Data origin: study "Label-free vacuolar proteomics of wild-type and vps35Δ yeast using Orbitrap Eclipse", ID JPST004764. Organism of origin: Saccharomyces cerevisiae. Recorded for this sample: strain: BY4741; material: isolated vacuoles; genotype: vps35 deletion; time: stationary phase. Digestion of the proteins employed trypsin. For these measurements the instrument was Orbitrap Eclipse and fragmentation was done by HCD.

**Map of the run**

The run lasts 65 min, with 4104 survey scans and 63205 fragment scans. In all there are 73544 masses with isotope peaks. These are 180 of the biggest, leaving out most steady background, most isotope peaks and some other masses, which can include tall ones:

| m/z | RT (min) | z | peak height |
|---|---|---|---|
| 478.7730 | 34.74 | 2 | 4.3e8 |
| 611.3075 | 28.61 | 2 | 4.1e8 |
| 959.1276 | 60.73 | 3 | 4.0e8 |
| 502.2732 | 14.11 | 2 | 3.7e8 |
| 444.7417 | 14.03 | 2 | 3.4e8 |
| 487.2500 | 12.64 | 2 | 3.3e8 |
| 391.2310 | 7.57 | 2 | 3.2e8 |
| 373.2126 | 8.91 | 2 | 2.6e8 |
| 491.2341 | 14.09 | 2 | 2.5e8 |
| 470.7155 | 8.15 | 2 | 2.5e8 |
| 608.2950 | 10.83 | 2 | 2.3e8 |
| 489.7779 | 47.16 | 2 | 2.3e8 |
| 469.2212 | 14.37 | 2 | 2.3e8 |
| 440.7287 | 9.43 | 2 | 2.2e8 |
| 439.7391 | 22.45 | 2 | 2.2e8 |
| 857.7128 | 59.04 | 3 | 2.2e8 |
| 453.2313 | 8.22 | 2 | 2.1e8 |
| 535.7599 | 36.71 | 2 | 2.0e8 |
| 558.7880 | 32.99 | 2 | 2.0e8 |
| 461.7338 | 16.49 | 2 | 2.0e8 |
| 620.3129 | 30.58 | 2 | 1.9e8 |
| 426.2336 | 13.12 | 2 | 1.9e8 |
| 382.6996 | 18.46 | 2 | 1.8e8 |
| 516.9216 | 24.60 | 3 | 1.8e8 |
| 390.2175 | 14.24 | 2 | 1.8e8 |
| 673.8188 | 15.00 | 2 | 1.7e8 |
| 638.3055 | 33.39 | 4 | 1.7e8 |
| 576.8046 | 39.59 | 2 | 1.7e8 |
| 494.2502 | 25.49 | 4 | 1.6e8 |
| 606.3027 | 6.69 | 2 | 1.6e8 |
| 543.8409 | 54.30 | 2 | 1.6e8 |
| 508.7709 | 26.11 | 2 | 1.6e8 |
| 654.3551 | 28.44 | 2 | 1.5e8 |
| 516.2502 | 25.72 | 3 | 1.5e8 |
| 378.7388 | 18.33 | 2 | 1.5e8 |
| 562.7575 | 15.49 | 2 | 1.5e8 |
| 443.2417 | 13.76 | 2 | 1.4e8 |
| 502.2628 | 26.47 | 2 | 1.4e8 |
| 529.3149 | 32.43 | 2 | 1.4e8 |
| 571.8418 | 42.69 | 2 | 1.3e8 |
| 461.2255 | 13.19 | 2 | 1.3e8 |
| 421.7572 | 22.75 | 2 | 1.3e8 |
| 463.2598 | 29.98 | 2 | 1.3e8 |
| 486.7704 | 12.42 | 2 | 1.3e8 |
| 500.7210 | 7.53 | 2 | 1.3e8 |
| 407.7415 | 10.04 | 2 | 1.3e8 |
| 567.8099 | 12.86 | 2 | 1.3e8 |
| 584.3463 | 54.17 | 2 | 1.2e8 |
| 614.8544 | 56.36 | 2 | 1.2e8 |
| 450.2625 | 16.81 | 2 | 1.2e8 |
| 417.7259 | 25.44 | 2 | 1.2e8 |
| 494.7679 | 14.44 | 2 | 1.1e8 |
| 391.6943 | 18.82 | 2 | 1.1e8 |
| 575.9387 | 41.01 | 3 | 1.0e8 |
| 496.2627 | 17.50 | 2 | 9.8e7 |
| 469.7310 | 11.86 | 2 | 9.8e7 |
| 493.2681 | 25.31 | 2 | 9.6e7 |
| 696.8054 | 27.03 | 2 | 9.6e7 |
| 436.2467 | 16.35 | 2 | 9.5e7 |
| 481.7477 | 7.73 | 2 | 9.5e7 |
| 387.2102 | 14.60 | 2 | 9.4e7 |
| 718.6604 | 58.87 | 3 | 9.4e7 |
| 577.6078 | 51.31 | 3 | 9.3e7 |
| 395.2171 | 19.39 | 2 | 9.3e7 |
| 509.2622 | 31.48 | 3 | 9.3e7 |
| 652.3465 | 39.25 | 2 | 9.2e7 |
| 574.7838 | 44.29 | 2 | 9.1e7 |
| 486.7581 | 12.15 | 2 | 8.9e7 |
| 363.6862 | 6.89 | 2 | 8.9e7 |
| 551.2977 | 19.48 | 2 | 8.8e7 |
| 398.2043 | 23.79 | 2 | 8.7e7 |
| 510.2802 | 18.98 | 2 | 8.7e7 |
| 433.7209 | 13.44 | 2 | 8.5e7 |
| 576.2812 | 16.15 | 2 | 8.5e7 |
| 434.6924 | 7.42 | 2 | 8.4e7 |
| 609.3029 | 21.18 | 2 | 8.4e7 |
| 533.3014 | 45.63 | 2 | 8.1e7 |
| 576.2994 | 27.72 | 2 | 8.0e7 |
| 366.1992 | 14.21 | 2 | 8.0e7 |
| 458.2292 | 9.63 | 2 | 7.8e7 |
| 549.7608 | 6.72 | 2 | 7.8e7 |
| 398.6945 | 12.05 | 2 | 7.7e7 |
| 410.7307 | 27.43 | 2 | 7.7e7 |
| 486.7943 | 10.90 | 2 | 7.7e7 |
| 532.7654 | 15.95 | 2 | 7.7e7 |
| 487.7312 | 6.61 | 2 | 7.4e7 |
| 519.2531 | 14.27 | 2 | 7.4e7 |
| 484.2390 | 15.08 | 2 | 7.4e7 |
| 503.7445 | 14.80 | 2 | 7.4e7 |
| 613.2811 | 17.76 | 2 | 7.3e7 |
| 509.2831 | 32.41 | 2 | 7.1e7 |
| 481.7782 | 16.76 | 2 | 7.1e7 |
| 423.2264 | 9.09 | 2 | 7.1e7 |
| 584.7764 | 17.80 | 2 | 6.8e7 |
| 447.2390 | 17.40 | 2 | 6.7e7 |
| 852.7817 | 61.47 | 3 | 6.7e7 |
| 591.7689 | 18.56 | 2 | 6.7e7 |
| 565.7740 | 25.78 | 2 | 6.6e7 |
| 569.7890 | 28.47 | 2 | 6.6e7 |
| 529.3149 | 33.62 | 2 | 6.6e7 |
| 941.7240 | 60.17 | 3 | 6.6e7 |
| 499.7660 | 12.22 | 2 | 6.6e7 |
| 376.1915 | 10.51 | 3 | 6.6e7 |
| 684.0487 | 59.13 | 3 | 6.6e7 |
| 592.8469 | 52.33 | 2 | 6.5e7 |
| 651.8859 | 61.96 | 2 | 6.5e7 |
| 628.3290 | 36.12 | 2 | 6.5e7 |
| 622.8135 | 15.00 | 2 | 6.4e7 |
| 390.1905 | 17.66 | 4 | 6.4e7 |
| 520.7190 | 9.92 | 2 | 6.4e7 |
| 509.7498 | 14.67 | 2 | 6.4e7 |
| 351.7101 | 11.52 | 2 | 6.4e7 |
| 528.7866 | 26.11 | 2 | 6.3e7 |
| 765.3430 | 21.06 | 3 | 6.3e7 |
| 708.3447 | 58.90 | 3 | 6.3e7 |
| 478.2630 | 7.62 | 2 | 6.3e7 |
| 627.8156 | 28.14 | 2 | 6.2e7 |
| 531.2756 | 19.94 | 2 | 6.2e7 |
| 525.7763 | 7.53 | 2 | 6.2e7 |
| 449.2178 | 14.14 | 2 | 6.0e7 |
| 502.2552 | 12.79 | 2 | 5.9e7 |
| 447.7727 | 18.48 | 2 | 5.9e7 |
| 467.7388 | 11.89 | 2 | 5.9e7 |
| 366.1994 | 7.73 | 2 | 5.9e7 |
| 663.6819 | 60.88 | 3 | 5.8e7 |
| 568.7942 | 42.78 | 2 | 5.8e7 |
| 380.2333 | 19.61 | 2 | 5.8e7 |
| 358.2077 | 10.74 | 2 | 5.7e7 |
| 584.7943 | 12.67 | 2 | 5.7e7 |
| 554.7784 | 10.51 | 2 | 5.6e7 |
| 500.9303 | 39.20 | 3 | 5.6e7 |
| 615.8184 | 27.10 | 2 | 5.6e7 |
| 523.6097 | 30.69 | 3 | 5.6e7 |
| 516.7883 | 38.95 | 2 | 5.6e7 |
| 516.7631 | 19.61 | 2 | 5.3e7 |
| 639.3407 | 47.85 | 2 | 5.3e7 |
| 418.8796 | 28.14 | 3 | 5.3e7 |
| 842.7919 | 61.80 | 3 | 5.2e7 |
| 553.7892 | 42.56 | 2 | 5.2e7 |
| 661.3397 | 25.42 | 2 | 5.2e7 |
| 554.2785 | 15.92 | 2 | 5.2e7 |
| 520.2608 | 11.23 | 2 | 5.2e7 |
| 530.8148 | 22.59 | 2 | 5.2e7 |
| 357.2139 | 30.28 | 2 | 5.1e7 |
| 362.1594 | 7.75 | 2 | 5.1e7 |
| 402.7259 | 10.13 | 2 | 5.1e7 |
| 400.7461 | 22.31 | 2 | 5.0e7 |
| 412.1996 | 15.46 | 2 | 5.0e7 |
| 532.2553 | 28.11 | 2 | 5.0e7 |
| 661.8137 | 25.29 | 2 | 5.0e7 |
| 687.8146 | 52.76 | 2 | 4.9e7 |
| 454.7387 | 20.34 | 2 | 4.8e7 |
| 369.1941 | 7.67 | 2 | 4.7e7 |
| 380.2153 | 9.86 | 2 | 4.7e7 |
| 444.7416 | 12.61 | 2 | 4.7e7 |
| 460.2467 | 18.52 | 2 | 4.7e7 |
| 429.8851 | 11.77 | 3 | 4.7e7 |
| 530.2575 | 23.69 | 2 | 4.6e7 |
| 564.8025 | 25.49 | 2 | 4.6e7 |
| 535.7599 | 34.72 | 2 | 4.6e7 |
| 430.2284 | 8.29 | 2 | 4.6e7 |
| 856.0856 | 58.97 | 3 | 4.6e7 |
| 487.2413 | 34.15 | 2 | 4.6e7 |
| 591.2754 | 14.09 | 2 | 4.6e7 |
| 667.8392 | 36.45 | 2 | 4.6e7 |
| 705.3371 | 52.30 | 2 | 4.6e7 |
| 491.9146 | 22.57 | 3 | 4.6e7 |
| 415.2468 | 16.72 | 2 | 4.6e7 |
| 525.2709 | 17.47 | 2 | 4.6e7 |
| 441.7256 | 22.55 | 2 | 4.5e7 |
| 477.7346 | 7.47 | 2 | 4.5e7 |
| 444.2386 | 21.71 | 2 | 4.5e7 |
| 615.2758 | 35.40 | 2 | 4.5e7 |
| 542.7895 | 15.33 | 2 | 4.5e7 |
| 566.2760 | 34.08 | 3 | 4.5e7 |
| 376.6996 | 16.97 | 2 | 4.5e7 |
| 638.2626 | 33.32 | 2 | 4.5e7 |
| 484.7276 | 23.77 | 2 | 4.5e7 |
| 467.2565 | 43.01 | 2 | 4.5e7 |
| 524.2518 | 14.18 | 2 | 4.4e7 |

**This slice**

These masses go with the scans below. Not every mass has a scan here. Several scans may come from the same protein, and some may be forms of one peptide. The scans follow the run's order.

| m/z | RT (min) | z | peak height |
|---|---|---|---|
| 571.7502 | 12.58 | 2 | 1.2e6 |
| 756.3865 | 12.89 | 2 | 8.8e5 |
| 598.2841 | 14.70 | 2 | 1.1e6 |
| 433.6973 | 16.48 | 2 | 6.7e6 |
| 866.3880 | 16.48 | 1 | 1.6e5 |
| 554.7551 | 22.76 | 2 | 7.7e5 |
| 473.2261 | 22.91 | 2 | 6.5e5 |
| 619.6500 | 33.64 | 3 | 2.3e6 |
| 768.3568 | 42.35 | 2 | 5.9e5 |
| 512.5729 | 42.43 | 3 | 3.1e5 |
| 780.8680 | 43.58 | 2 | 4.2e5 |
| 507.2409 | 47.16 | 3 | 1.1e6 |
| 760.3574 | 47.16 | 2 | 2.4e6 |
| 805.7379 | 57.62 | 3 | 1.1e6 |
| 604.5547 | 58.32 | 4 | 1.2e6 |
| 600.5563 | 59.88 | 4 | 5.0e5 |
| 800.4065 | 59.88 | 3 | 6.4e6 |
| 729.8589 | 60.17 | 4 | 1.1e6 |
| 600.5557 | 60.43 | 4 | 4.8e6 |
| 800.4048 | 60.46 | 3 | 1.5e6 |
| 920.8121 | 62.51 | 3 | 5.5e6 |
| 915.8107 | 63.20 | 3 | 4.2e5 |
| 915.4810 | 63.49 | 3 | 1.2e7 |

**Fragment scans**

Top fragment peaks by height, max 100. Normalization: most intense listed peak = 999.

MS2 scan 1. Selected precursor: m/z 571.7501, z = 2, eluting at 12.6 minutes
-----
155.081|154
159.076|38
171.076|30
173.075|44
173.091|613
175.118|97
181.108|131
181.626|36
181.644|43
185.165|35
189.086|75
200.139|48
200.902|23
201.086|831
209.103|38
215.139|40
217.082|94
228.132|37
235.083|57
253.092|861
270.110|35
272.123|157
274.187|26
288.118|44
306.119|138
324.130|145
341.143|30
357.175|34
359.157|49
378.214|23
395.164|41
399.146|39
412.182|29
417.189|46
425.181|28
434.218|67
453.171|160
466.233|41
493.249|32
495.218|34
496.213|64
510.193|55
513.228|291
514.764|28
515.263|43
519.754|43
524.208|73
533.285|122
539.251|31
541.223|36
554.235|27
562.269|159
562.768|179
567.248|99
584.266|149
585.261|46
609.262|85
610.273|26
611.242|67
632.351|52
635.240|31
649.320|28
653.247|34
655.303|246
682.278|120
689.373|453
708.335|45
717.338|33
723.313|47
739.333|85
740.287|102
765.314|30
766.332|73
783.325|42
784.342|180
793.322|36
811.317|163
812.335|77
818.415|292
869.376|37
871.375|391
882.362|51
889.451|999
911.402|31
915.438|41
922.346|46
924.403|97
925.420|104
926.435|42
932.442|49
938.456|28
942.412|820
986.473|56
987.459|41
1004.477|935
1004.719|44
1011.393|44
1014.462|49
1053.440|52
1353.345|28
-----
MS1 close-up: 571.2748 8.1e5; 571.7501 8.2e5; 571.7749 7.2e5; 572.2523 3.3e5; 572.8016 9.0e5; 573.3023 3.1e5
Plausible peptides:
1. AEASEAAHDEL, probability 99%
Source protein: Peptidyl-prolyl cis-trans isomerase D (CPR5, P35176)
Matched peaks: 201.09 is b2, 942.41 is y9, 173.09 is a2, 871.38 is y8, 513.23 is y4, 655.30 is y6, 784.34 is y7, 453.17 is AHDE internal, 272.12 is b3, 584.27 is y5, 324.13 is AHD internal, 924.40 is y9-H2O, 766.33 is y7-H2O, 1053.44 is y10-H2O, 882.36 is b9, 359.16 is b4, 288.12 is EAS internal, 1011.39 is b10, 395.16 is AAHD internal, 541.22 is b6-H2O, 270.11 is EAS-H2O internal, 495.22 is y4-H2O, 341.14 is b4-H2O

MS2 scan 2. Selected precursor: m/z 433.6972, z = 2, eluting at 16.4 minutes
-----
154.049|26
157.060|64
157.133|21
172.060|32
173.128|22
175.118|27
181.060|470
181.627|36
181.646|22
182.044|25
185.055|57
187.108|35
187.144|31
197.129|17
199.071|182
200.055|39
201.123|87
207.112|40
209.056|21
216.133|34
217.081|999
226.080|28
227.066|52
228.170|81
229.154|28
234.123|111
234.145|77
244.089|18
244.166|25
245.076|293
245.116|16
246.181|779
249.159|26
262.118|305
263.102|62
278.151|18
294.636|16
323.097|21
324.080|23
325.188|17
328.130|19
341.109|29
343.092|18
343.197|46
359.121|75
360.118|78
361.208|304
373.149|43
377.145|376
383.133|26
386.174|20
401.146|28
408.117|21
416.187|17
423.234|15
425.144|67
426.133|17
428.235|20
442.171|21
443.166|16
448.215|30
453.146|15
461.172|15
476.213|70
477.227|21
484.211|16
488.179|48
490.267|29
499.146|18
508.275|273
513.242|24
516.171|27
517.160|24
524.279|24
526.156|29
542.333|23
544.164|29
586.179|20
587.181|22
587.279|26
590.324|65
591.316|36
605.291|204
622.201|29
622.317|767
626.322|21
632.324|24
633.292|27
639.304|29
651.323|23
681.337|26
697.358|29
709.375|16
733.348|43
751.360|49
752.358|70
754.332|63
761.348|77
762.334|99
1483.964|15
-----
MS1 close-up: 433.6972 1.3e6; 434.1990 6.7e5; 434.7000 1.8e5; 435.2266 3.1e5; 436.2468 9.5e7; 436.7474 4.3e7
Plausible peptides:
1. DENFDVK, probability 99%
Source protein: Peptidyl-prolyl cis-trans isomerase D (CPR5, P35176)
Matched peaks: 217.08 is a2, 246.18 is y2, 622.32 is y5, 377.15 is NFD internal, 262.12 is NF internal, 361.21 is y3, 245.08 is b2, 508.28 is y4, 605.29 is y5-NH3, 234.12 is NF-CO internal, 228.17 is y2-H2O, 359.12 is b3, 476.21 is NFDV internal, 263.10 is FD internal, 227.07 is b2-H2O, 751.36 is y6, 488.18 is b4-H2O, 343.20 is y3-H2O, 733.35 is y6-H2O, 341.11 is b3-H2O, 490.27 is y4-H2O, 229.15 is y2-NH3

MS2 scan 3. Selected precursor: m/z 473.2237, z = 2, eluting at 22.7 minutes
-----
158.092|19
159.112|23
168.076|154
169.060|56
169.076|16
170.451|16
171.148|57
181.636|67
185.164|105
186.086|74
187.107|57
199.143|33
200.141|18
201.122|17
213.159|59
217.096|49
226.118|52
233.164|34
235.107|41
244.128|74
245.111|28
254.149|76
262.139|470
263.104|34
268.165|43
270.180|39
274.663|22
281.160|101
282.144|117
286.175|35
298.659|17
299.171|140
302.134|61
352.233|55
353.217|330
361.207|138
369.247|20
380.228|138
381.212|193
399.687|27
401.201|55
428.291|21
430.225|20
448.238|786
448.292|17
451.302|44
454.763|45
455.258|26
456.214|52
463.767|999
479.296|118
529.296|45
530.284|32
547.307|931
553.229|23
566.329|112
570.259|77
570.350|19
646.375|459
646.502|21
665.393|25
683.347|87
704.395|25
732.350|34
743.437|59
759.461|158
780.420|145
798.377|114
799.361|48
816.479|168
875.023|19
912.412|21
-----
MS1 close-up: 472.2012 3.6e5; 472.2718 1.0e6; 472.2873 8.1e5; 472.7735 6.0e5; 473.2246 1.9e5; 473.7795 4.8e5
Plausible peptides:
1. FDINHGDK, probability 65%
Source protein: Peptidyl-prolyl cis-trans isomerase D (CPR5, P35176), if the peptide is right
Matched peaks: 262.14 is y2, 798.38 is y7, 683.35 is y6, 570.26 is y5, 244.13 is y2-H2O, 302.13 is y3-NH3, 456.21 is y4, 235.11 is a2, 263.10 is b2, 245.11 is y2-NH3, 399.69 is y7++, 553.23 is y5-NH3

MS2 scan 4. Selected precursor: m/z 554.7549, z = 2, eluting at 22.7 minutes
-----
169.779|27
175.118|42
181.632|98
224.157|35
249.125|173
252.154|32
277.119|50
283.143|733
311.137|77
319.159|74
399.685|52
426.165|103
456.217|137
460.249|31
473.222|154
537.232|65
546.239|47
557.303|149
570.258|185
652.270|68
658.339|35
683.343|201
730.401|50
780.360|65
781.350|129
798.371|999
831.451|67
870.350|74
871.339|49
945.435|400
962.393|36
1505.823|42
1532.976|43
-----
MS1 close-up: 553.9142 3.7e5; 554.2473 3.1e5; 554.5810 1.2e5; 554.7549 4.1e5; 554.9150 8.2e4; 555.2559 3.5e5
Plausible peptides:
1. YFDINHGDK, probability 99%
Source protein: Peptidyl-prolyl cis-trans isomerase D (CPR5, P35176)
Matched peaks: 798.37 is y7, 283.14 is a2, 945.44 is y8, 683.34 is y6, 570.26 is y5, 473.22 is y8++, 456.22 is y4, 781.35 is y7-NH3, 426.17 is b3, 311.14 is b2, 319.16 is y3, 780.36 is y7-H2O, 399.69 is y7++, 277.12 is y5-NH3++, 546.24 is p-NH3++, 962.39 is b8

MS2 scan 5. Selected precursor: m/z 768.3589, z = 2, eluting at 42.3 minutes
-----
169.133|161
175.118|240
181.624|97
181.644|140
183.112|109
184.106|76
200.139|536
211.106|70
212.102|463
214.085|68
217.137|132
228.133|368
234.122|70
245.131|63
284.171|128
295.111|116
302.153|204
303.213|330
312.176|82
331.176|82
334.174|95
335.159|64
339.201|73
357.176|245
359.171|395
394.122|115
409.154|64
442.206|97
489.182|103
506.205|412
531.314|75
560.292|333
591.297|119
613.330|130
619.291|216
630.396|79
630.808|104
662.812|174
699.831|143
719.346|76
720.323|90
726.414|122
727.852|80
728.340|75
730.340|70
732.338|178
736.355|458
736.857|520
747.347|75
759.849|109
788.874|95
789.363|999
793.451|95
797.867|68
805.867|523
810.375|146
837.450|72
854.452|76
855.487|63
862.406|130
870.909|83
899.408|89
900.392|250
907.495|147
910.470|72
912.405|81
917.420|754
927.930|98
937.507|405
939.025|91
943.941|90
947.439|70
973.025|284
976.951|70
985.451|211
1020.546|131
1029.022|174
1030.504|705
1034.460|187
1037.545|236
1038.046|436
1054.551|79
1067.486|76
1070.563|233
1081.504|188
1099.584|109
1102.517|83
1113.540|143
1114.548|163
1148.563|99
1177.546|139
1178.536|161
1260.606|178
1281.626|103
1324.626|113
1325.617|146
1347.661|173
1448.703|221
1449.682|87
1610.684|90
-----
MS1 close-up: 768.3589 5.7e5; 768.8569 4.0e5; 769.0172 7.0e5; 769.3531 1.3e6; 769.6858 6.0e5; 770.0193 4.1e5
Plausible peptides:
1. PNFM(ox)IQGGDFTHR, probability 90%
Source protein: Peptidyl-prolyl cis-trans isomerase D (CPR5, P35176)
Matched peaks: 789.36 is y7, 917.42 is y8, 1030.50 is y9, 736.86 is p-CH4SO++ isotope, 212.10 is b2, 736.36 is p-CH4SO++, 506.21 is b4, 359.17 is b3, 560.29 is y4, 900.39 is y8-NH3, 175.12 is y1, 619.29 is b5, 732.34 is y6, 1260.61 is y11-CH4SO, 662.81 is y11++, 1114.55 is y10-CH4SO isotope, 1113.54 is y10-CH4SO, 1177.55 is y10, 591.30 is a5, 759.85 is p-NH3++, 630.81 is y11-CH4SO++, 489.18 is b4-NH3, 442.21 is b4-CH4SO, 899.41 is y8-H2O, 312.18 is y2, 331.18 is a3, 184.11 is a2, 747.35 is b6, 409.15 is NFM(ox) internal

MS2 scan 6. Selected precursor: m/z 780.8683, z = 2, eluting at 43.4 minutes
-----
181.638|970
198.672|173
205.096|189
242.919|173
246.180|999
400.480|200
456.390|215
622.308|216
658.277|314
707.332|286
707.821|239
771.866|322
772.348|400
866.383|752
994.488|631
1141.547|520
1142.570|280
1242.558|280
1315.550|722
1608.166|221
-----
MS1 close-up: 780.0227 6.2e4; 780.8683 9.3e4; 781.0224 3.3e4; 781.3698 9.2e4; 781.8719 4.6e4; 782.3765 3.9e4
Plausible peptides:
1. FGNTFKDENFDVK, probability 99%
Source protein: Peptidyl-prolyl cis-trans isomerase D (CPR5, P35176)
Matched peaks: 246.18 is y2, 866.38 is y7, 1315.55 is b11, 994.49 is y8, 1141.55 is y9, 772.35 is p-NH3++, 771.87 is p-H2O++, 658.28 is b11++, 707.33 is y12++, 707.82 is b12++, 622.31 is y5, 205.10 is b2

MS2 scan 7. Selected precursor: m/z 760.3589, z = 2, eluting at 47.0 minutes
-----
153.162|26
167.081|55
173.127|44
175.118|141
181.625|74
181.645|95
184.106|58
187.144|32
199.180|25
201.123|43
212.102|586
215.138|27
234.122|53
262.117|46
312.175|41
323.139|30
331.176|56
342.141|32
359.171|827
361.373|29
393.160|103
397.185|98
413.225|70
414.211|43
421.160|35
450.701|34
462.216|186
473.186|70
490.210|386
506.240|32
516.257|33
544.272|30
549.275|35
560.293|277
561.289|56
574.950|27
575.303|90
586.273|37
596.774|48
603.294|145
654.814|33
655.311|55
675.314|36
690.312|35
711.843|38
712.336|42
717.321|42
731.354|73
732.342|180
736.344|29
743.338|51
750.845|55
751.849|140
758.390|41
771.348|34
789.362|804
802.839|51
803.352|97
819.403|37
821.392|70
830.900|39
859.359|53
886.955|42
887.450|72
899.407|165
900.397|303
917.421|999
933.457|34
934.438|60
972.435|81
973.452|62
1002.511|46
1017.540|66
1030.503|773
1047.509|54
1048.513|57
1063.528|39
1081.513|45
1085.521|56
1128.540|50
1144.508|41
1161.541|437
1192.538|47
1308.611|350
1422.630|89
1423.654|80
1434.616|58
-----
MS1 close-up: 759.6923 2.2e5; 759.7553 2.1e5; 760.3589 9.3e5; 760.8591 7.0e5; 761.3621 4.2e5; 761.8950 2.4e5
Against scan 5, this peptide measures about 16.00 Da lighter. Shared peaks include scan 5's b3, y1, y2, y4, y6, y7, y8 and y9. Shifted by that mass, divided by the ion's charge: scan 5's b4 to 490.21, b5 to 603.29, b6 to 731.35, y10 to 1161.54, y11++ to 654.81.
Plausible peptides:
1. PNFMIQGGDFTHR, probability 99%
Source protein: Peptidyl-prolyl cis-trans isomerase D (CPR5, P35176)
Matched peaks: 917.42 is y8, 359.17 is b3, 789.36 is y7, 1030.50 is y9, 212.10 is b2, 1161.54 is y10, 490.21 is b4, 1308.61 is y11, 900.40 is y8-NH3, 560.29 is y4, 462.22 is a4, 732.34 is y6, 899.41 is y8-H2O, 603.29 is b5, 175.12 is y1, 751.85 is p-NH3++, 393.16 is NFM internal, 575.30 is a5, 731.35 is b6, 473.19 is b4-NH3, 413.23 is y3, 184.11 is a2, 331.18 is a3, 234.12 is NF-CO internal, 262.12 is NF internal, 312.18 is y2, 1144.51 is y10-NH3, 586.27 is b5-NH3, 675.31 is y5, 450.70 is y8-NH3++, 771.35 is b7-NH3, 654.81 is y11++, 342.14 is b3-NH3, 506.24 is NFMI internal

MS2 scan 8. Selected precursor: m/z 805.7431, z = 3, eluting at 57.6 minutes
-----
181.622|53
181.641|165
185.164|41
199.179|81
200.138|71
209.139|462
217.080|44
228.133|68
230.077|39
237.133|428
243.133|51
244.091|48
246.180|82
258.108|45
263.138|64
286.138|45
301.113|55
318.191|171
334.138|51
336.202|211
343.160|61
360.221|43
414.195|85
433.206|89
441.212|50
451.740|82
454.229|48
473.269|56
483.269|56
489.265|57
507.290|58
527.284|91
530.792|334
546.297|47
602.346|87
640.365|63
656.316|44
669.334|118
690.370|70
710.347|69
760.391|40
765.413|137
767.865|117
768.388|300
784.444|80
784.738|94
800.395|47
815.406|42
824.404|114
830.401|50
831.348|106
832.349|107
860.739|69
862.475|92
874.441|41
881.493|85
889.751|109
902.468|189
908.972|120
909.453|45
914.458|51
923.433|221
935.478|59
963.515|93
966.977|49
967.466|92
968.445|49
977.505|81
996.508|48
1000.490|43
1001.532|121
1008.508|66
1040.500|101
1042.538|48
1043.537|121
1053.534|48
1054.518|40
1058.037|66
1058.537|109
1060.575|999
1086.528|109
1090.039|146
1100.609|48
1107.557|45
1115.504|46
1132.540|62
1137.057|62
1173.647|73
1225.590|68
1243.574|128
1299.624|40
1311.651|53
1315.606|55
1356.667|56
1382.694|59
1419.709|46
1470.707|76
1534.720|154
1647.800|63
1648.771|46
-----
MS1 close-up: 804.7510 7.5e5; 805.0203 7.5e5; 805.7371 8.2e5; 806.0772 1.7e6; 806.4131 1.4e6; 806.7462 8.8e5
Plausible peptides:
1. HVVFGEVLDGM(ox)DVVHYIENVK, probability 90%
Source protein: Peptidyl-prolyl cis-trans isomerase D (CPR5, P35176)
Matched peaks: 209.14 is a2, 237.13 is b2, 336.20 is b3, 902.47 is y7, 318.19 is b3-H2O, 1534.72 is y13, 1090.04 is y19++, 765.41 is y6, 1001.53 is y8, 669.33 is b6, 767.87 is y13++, 824.40 is y14++, 1058.54 is y19-CH4SO++ isotope, 1040.50 is y18++, 433.21 is VFGE internal, 602.35 is y5, 881.49 is b8, 451.74 is y7++, 246.18 is y2, 710.35 is y12++, 1008.51 is y18-CH4SO++, 1058.04 is y19-CH4SO++, 1647.80 is y14, 343.16 is ENV internal, 489.27 is y4, 483.27 is b4, 1315.61 is b12, 334.14 is FGE internal, 966.98 is y17++, 1053.53 is b10, 996.51 is b9, 1100.61 is y9, 1419.71 is y12, 286.14 is GEV internal, 360.22 is y3, 815.41 is y14-H2O++

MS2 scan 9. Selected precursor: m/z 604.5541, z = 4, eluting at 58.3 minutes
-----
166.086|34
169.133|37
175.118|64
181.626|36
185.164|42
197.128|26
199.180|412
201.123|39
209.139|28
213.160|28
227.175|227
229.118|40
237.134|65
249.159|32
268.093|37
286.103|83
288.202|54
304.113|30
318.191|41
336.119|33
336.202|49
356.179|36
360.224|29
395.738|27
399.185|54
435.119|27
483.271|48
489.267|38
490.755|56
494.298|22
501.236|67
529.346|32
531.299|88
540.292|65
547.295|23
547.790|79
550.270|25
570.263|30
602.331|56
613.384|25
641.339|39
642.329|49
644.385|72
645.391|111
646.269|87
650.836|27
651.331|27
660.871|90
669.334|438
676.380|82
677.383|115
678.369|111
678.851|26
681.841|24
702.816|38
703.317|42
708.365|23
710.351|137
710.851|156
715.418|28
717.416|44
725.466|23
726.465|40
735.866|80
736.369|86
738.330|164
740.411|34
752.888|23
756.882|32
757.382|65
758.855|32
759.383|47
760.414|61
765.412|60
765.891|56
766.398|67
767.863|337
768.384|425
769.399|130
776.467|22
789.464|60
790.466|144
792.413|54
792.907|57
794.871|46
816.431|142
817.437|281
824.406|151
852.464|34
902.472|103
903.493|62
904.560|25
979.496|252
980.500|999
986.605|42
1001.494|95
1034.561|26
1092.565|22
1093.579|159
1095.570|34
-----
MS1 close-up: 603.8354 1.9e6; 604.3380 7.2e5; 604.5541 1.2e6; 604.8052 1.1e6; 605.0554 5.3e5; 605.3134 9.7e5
Same neutral mass as scan 8, at another charge. Shared peaks include that scan's b6, y3, y4, y6, y7, y12++, y13++ and y14++.
Plausible peptides:
1. HVVFGEVLDGM(ox)DVVHYIENVK, probability 99%
Source protein: Peptidyl-prolyl cis-trans isomerase D (CPR5, P35176)
Matched peaks: 669.33 is b6, 767.86 is y13++, 710.85 is y12++ isotope, 824.41 is y14++, 710.35 is y12++, 902.47 is y7, 736.37 is y13-CH4SO++ isotope, 735.87 is y13-CH4SO++, 540.29 is b5, 237.13 is b2, 765.41 is y6, 336.20 is b3, 483.27 is b4, 318.19 is b3-H2O, 641.34 is a6, 489.27 is y4, 758.86 is y13-H2O++, 360.22 is y3, 209.14 is a2, 435.12 is DGM(ox)D internal, 681.84 is y11++

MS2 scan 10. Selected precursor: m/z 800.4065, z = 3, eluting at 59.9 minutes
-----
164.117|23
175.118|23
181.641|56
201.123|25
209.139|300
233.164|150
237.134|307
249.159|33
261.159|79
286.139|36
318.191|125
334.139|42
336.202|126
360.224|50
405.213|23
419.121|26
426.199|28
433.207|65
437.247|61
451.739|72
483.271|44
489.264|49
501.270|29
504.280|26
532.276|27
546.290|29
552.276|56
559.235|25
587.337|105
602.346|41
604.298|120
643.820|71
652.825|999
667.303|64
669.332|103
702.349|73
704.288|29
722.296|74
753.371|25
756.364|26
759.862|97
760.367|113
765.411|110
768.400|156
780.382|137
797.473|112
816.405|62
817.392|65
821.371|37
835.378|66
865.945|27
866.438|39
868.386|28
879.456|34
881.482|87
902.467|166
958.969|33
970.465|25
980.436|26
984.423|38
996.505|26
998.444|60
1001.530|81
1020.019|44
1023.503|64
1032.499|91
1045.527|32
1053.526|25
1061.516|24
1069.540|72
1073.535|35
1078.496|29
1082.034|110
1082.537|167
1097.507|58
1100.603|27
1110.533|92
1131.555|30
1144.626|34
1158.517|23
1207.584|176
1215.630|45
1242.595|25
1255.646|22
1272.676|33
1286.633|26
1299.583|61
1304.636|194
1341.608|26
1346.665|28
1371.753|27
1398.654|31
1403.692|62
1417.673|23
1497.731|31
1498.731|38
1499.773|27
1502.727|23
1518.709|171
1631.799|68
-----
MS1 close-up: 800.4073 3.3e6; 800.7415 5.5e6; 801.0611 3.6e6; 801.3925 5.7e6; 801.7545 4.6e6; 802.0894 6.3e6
Compared with scan 9, the neutral mass is about 15.99 Da lighter. The peaks in common include scan 9's b2, b3, b4, b6, y3, y4, y6 and y7. Moved by the same mass, divided by the ion's charge: that scan's y12++ to 702.35, y13++ to 759.86, y14++ to 816.41.
Plausible peptides:
1. HVVFGEVLDGMDVVHYIENVK, probability 99%
Source protein: Peptidyl-prolyl cis-trans isomerase D (CPR5, P35176)
Matched peaks: 237.13 is b2, 209.14 is a2, 1518.71 is y13, 1082.54 is y19++ isotope, 902.47 is y7, 768.40 is b7, 336.20 is b3, 318.19 is b3-H2O, 760.37 is y13++ isotope, 765.41 is y6, 1082.03 is y19++, 669.33 is b6, 759.86 is y13++, 1032.50 is y18++, 881.48 is b8, 1001.53 is y8, 702.35 is y12++, 451.74 is y7++, 1631.80 is y14, 433.21 is VFGE internal, 1023.50 is y18-H2O++, 816.41 is y14++, 1403.69 is y12, 1299.58 is b12, 360.22 is y3, 489.26 is y4, 1215.63 is y10, 483.27 is b4, 334.14 is FGE internal, 602.35 is y5, 1498.73 is b14 isotope, 286.14 is GEV internal, 1073.54 is y19-NH3++, 958.97 is y17++, 1398.65 is b13, 1497.73 is b14, 1131.56 is y20++, 501.27 is y8++, 1346.67 is y11, 1100.60 is y9, 865.95 is y15++, 996.51 is b9, 419.12 is DGMD internal, 1053.53 is b10
Looks chimeric with: YLDGSGELYVPPSGSVIDDYVR (3+), giving 175.12 is y1, 437.25 is y3, 552.28 is y4, 667.30 is y5, 722.30 is b7, 780.38 is y6, 835.38 is b8, 879.46 is y7, 998.44 is b9, 1097.51 is b10, 1110.53 is y10, 1207.58 is y11, 1304.64 is y12

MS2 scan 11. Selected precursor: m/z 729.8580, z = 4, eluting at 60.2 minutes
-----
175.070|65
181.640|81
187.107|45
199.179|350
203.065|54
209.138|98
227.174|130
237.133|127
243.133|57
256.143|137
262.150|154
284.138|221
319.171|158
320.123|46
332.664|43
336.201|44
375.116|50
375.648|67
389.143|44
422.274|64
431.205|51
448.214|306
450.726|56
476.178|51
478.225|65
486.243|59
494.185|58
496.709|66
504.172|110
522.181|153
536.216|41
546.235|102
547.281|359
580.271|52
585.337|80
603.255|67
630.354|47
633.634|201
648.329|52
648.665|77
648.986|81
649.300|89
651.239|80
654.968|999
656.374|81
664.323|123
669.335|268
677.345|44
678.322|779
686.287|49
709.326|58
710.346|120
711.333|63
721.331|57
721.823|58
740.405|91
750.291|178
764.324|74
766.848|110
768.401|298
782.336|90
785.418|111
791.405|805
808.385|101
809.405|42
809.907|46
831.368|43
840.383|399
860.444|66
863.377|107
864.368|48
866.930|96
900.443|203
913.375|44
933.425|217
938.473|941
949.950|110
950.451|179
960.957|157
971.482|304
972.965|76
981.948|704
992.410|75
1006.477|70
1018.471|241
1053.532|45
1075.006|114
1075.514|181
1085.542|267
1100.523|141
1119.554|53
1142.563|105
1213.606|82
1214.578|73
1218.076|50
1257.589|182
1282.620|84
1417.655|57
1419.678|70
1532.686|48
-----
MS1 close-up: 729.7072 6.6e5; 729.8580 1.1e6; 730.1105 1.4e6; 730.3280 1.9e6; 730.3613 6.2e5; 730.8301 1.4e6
Against scan 10, this peptide measures about 517.21 Da heavier. Recurring here: that scan's b2, b3, b6, b7 and b10. Moved by the same mass, divided by the ion's charge: scan 10's y4 to 1006.48 (y8 here), y5 to 1119.55 (y9 here), y6 to 1282.62 (y10 here), y7 to 1419.68 (y11 here), y7++ to 710.35 (y11++ here).
Plausible peptides:
1. HVVFGEVLDGMDVVHYIENVK(cm)TDSR, probability 75%
Source protein: Peptidyl-prolyl cis-trans isomerase D (CPR5, P35176), if the peptide is right
Matched peaks: 768.40 is b7, 669.34 is b6, 1018.47 is y17++, 1075.51 is y18++ isotope, 960.96 is y16++, 262.15 is y2, 237.13 is b2, 664.32 is y5, 710.35 is y11++, 1075.01 is y18++, 209.14 is a2, 866.93 is y14++, 740.41 is a7, 1282.62 is y10, 1006.48 is y8, 1419.68 is y11, 478.23 is y4, 1119.55 is y9, 809.91 is y13++ isotope, 1053.53 is b10, 336.20 is b3, 332.66 is y5++, 809.41 is y13++

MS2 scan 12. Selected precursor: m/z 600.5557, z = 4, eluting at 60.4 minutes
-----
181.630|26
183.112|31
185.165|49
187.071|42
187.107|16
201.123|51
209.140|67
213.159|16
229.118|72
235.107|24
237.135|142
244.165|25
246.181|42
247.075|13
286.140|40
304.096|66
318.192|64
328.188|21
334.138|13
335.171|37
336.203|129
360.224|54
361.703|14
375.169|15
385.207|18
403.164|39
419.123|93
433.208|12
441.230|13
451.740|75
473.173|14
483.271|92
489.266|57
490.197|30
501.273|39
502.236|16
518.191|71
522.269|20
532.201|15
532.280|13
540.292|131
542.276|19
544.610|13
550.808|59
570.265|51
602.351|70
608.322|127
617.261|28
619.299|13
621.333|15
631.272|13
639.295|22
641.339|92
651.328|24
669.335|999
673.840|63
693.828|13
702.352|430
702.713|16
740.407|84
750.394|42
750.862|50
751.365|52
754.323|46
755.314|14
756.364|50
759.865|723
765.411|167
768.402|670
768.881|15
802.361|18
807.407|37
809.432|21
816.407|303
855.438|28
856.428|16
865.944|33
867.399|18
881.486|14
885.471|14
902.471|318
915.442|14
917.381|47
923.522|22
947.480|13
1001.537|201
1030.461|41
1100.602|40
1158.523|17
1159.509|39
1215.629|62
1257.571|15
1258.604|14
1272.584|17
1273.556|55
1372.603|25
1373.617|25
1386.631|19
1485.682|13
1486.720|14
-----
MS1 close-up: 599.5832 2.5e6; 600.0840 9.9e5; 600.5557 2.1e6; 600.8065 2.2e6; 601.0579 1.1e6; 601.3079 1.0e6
The same neutral mass as scan 10, in a different charge state. Shared peaks include that scan's y8, y8++, y9, y10, y12++, y13++, y14++ and y15++.
Plausible peptides:
1. HVVFGEVLDGMDVVHYIENVK, probability 99%
Source protein: Peptidyl-prolyl cis-trans isomerase D (CPR5, P35176)
Matched peaks: 669.34 is b6, 759.87 is y13++, 768.40 is b7, 702.35 is y12++, 902.47 is y7, 816.41 is y14++, 1001.54 is y8, 765.41 is y6, 237.14 is b2, 540.29 is b5, 336.20 is b3, 608.32 is y10++, 419.12 is DGMD internal, 641.34 is a6, 483.27 is b4, 740.41 is a7, 451.74 is y7++, 229.12 is EV internal, 602.35 is y5, 209.14 is a2, 304.10 is DGM internal, 318.19 is b3-H2O, 673.84 is y11++, 1215.63 is y10, 550.81 is y9++, 489.27 is y4, 360.22 is y3, 751.37 is y13-H2O++ isotope, 201.12 is EV-CO internal, 750.86 is y13-H2O++, 185.17 is VL-CO internal, 246.18 is y2, 187.07 is GE internal, 750.39 is b7-H2O, 286.14 is GEV internal, 1100.60 is y9, 403.16 is GMDV internal, 501.27 is y8++, 807.41 is y14-H2O++, 335.17 is b6++, 865.94 is y15++, 651.33 is b6-H2O, 328.19 is VLD internal, 385.21 is VLDG internal, 213.16 is VL internal, 881.49 is b8, 247.08 is MD internal, 334.14 is FGE internal, 544.61 is y14+++, 433.21 is VFGE internal

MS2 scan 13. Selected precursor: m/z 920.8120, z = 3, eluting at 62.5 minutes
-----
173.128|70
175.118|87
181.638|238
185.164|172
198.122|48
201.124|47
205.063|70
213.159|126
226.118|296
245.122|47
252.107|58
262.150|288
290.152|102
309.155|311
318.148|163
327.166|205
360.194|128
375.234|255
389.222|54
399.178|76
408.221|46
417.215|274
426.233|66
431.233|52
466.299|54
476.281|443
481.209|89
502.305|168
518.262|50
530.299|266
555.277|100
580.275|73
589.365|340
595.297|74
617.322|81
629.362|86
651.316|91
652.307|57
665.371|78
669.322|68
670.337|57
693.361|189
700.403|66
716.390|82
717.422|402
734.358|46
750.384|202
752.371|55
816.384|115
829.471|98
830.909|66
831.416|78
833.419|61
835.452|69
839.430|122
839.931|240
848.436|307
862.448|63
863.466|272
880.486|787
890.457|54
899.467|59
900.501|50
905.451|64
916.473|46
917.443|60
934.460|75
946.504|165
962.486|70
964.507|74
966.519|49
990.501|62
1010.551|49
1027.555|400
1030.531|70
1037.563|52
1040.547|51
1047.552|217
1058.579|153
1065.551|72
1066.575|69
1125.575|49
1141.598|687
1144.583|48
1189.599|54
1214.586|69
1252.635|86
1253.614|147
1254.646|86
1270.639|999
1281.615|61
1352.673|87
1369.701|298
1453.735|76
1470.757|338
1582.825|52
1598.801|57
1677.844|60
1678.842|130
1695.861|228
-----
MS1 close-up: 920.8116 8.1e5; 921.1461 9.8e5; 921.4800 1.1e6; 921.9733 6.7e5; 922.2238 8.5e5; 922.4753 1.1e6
Plausible peptides:
1. IVM(ox)GLYGLTTPQTVENFYQLTISR, probability 99%
Source protein: Peptidyl-prolyl cis-trans isomerase D (CPR5, P35176)
Matched peaks: 1270.64 is y10, 880.49 is y7, 1141.60 is y9, 476.28 is y4, 717.42 is y6, 1027.56 is y8, 589.37 is y5, 1470.76 is y12, 309.16 is TPQ-H2O internal, 848.44 is y14++, 1369.70 is y11, 226.12 is PQ internal, 262.15 is y2, 417.22 is b4, 863.47 is b8, 530.30 is b5, 375.23 is y3, 839.93 is y14-H2O++ isotope, 1695.86 is y14, 1047.55 is b10-H2O, 327.17 is TPQ internal, 750.38 is b7, 693.36 is b6, 185.16 is a2, 502.31 is a5, 946.50 is b9-H2O, 318.15 is M(ox)GL internal, 1253.61 is y10-NH3, 1678.84 is y14-NH3, 360.19 is b3, 213.16 is b2, 839.43 is y14-H2O++, 555.28 is PQTVE internal, 481.21 is M(ox)GLY internal, 175.12 is y1, 1352.67 is y11-NH3, 629.36 is b6-CH4SO, 1252.64 is y10-H2O, 665.37 is a6, 1453.74 is y12-NH3, 964.51 is b9, 1065.55 is b10, 173.13 is TV-CO internal, 205.06 is M(ox)G internal, 669.32 is PQTVEN internal, 426.23 is PQTV internal, 700.40 is y6-NH3, 1677.84 is y14-H2O, 1598.80 is y13, 389.22 is a4, 466.30 is b5-CH4SO, 1037.56 is a10, 198.12 is PQ-CO internal, 245.12 is y2-NH3, 201.12 is TV internal

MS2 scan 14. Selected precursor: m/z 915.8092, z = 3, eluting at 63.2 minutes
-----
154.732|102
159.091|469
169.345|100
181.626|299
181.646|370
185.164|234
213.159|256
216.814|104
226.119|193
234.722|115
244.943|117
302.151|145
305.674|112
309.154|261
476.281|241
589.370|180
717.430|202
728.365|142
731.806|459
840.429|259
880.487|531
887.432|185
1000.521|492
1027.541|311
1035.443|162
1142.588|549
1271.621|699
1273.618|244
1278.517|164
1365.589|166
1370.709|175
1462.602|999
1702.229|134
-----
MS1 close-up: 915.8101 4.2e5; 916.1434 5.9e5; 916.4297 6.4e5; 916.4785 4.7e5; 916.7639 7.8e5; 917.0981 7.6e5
Relative to scan 13, this peptide measures about 15.01 Da lighter. Shared peaks include scan 13's b2, y4, y5, y6, y7 and y8.
Plausible peptides:
1. IVMGLYGLTTPQTVEN(deam)FYQLTISR, probability 90%
Source protein: Peptidyl-prolyl cis-trans isomerase D (CPR5, P35176)
Matched peaks: 1271.62 is y10, 1142.59 is y9, 880.49 is y7, 1027.54 is y8, 840.43 is y14-NH3++, 213.16 is b2, 476.28 is y4, 185.16 is a2, 717.43 is y6, 589.37 is y5, 1370.71 is y11, 302.15 is MGL internal

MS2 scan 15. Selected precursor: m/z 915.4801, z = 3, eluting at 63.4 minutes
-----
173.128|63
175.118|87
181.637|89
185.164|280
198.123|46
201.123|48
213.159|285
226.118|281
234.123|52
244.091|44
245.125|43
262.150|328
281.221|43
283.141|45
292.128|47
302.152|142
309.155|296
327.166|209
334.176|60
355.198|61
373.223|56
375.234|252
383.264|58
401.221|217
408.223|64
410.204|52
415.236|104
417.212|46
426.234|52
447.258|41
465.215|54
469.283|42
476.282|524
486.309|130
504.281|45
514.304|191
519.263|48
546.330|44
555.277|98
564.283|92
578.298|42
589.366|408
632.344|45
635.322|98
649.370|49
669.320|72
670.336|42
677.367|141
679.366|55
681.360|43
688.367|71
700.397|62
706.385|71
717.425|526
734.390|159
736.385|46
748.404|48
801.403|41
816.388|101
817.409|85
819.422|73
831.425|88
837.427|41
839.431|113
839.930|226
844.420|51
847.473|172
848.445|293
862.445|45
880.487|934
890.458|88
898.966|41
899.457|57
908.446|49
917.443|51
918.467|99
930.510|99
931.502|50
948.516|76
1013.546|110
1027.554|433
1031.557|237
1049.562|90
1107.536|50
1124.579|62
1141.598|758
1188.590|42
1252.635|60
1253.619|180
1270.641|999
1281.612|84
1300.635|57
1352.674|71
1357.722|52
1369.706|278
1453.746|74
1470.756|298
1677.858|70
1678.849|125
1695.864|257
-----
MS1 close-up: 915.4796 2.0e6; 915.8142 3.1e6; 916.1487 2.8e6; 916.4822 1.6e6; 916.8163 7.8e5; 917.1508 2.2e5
Relative to scan 14, this peptide measures about 0.99 Da lighter. The peaks in common include scan 14's b2, y4, y5, y6, y7 and y8. Shifted by that mass: that scan's y9 to 1141.60, y10 to 1270.64, y11 to 1369.71.
Plausible peptides:
1. IVMGLYGLTTPQTVENFYQLTISR, probability 99%
Source protein: Peptidyl-prolyl cis-trans isomerase D (CPR5, P35176)
Matched peaks: 1270.64 is y10, 880.49 is y7, 1141.60 is y9, 717.43 is y6, 476.28 is y4, 1027.55 is y8, 589.37 is y5, 262.15 is y2, 1470.76 is y12, 309.16 is TPQ-H2O internal, 848.45 is y14++, 213.16 is b2, 226.12 is PQ internal, 185.16 is a2, 1369.71 is y11, 1695.86 is y14, 375.23 is y3, 1031.56 is b10-H2O, 839.93 is y14-NH3++, 401.22 is b4, 327.17 is TPQ internal, 514.30 is b5, 1253.62 is y10-NH3, 847.47 is b8, 734.39 is b7, 302.15 is MGL internal, 677.37 is b6, 486.31 is a5, 1678.85 is y14-NH3, 839.43 is y14-H2O++, 930.51 is b9-H2O, 555.28 is PQTVE internal, 1049.56 is b10, 175.12 is y1, 948.52 is b9, 669.32 is PQTVEN internal, 1352.67 is y11-NH3, 1677.86 is y14-H2O, 173.13 is TV-CO internal, 1124.58 is y9-NH3, 700.40 is y6-NH3, 1252.64 is y10-H2O, 334.18 is GLY internal, 373.22 is a4, 465.22 is MGLY internal, 426.23 is PQTV internal, 1357.72 is b13-H2O, 649.37 is a6, 201.12 is TV internal, 292.13 is YQ internal, 198.12 is PQ-CO internal, 244.09 is EN internal, 245.13 is y2-NH3, 898.97 is y15++, 447.26 is LYGL internal

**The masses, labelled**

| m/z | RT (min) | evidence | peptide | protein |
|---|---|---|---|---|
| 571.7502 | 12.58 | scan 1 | AEASEAAHDEL | CPR5 |
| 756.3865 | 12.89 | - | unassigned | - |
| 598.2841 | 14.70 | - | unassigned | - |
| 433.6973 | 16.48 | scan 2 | DENFDVK | CPR5 |
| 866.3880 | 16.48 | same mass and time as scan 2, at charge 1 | DENFDVK | CPR5 |
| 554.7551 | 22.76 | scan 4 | YFDINHGDK | CPR5 |
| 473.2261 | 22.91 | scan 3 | FDINHGDK (uncertain) | CPR5, if the peptide is right |
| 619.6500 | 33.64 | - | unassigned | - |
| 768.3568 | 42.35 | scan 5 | PNFM(ox)IQGGDFTHR | CPR5 |
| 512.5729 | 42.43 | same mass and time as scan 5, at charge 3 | PNFM(ox)IQGGDFTHR | CPR5 |
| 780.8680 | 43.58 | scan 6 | FGNTFKDENFDVK | CPR5 |
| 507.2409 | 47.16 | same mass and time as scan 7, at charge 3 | PNFMIQGGDFTHR | CPR5 |
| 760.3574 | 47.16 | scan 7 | PNFMIQGGDFTHR | CPR5 |
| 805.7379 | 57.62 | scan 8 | HVVFGEVLDGM(ox)DVVHYIENVK | CPR5 |
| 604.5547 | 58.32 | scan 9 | HVVFGEVLDGM(ox)DVVHYIENVK | CPR5 |
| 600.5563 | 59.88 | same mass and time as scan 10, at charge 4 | HVVFGEVLDGMDVVHYIENVK | CPR5 |
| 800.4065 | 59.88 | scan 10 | HVVFGEVLDGMDVVHYIENVK | CPR5 |
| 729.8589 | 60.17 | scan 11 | HVVFGEVLDGMDVVHYIENVK(cm)TDSR (uncertain) | CPR5, if the peptide is right |
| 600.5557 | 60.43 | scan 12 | HVVFGEVLDGMDVVHYIENVK | CPR5 |
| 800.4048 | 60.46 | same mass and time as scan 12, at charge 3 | HVVFGEVLDGMDVVHYIENVK | CPR5 |
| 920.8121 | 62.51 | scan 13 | IVM(ox)GLYGLTTPQTVENFYQLTISR | CPR5 |
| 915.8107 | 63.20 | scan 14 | IVMGLYGLTTPQTVEN(deam)FYQLTISR | CPR5 |
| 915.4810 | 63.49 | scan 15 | IVMGLYGLTTPQTVENFYQLTISR | CPR5 |

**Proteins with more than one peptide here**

- Scans 1, 2, 4, 5, 6, 7, 8, 9, 10, 12, 13, 14 and 15: 7 peptides of Peptidyl-prolyl cis-trans isomerase D (CPR5, P35176). These scans cover residues 37-45, 50-73, 89-101, 110-122, 157-177 and 215-225 of its 225 residues. Scans 3 and 11 may belong here too.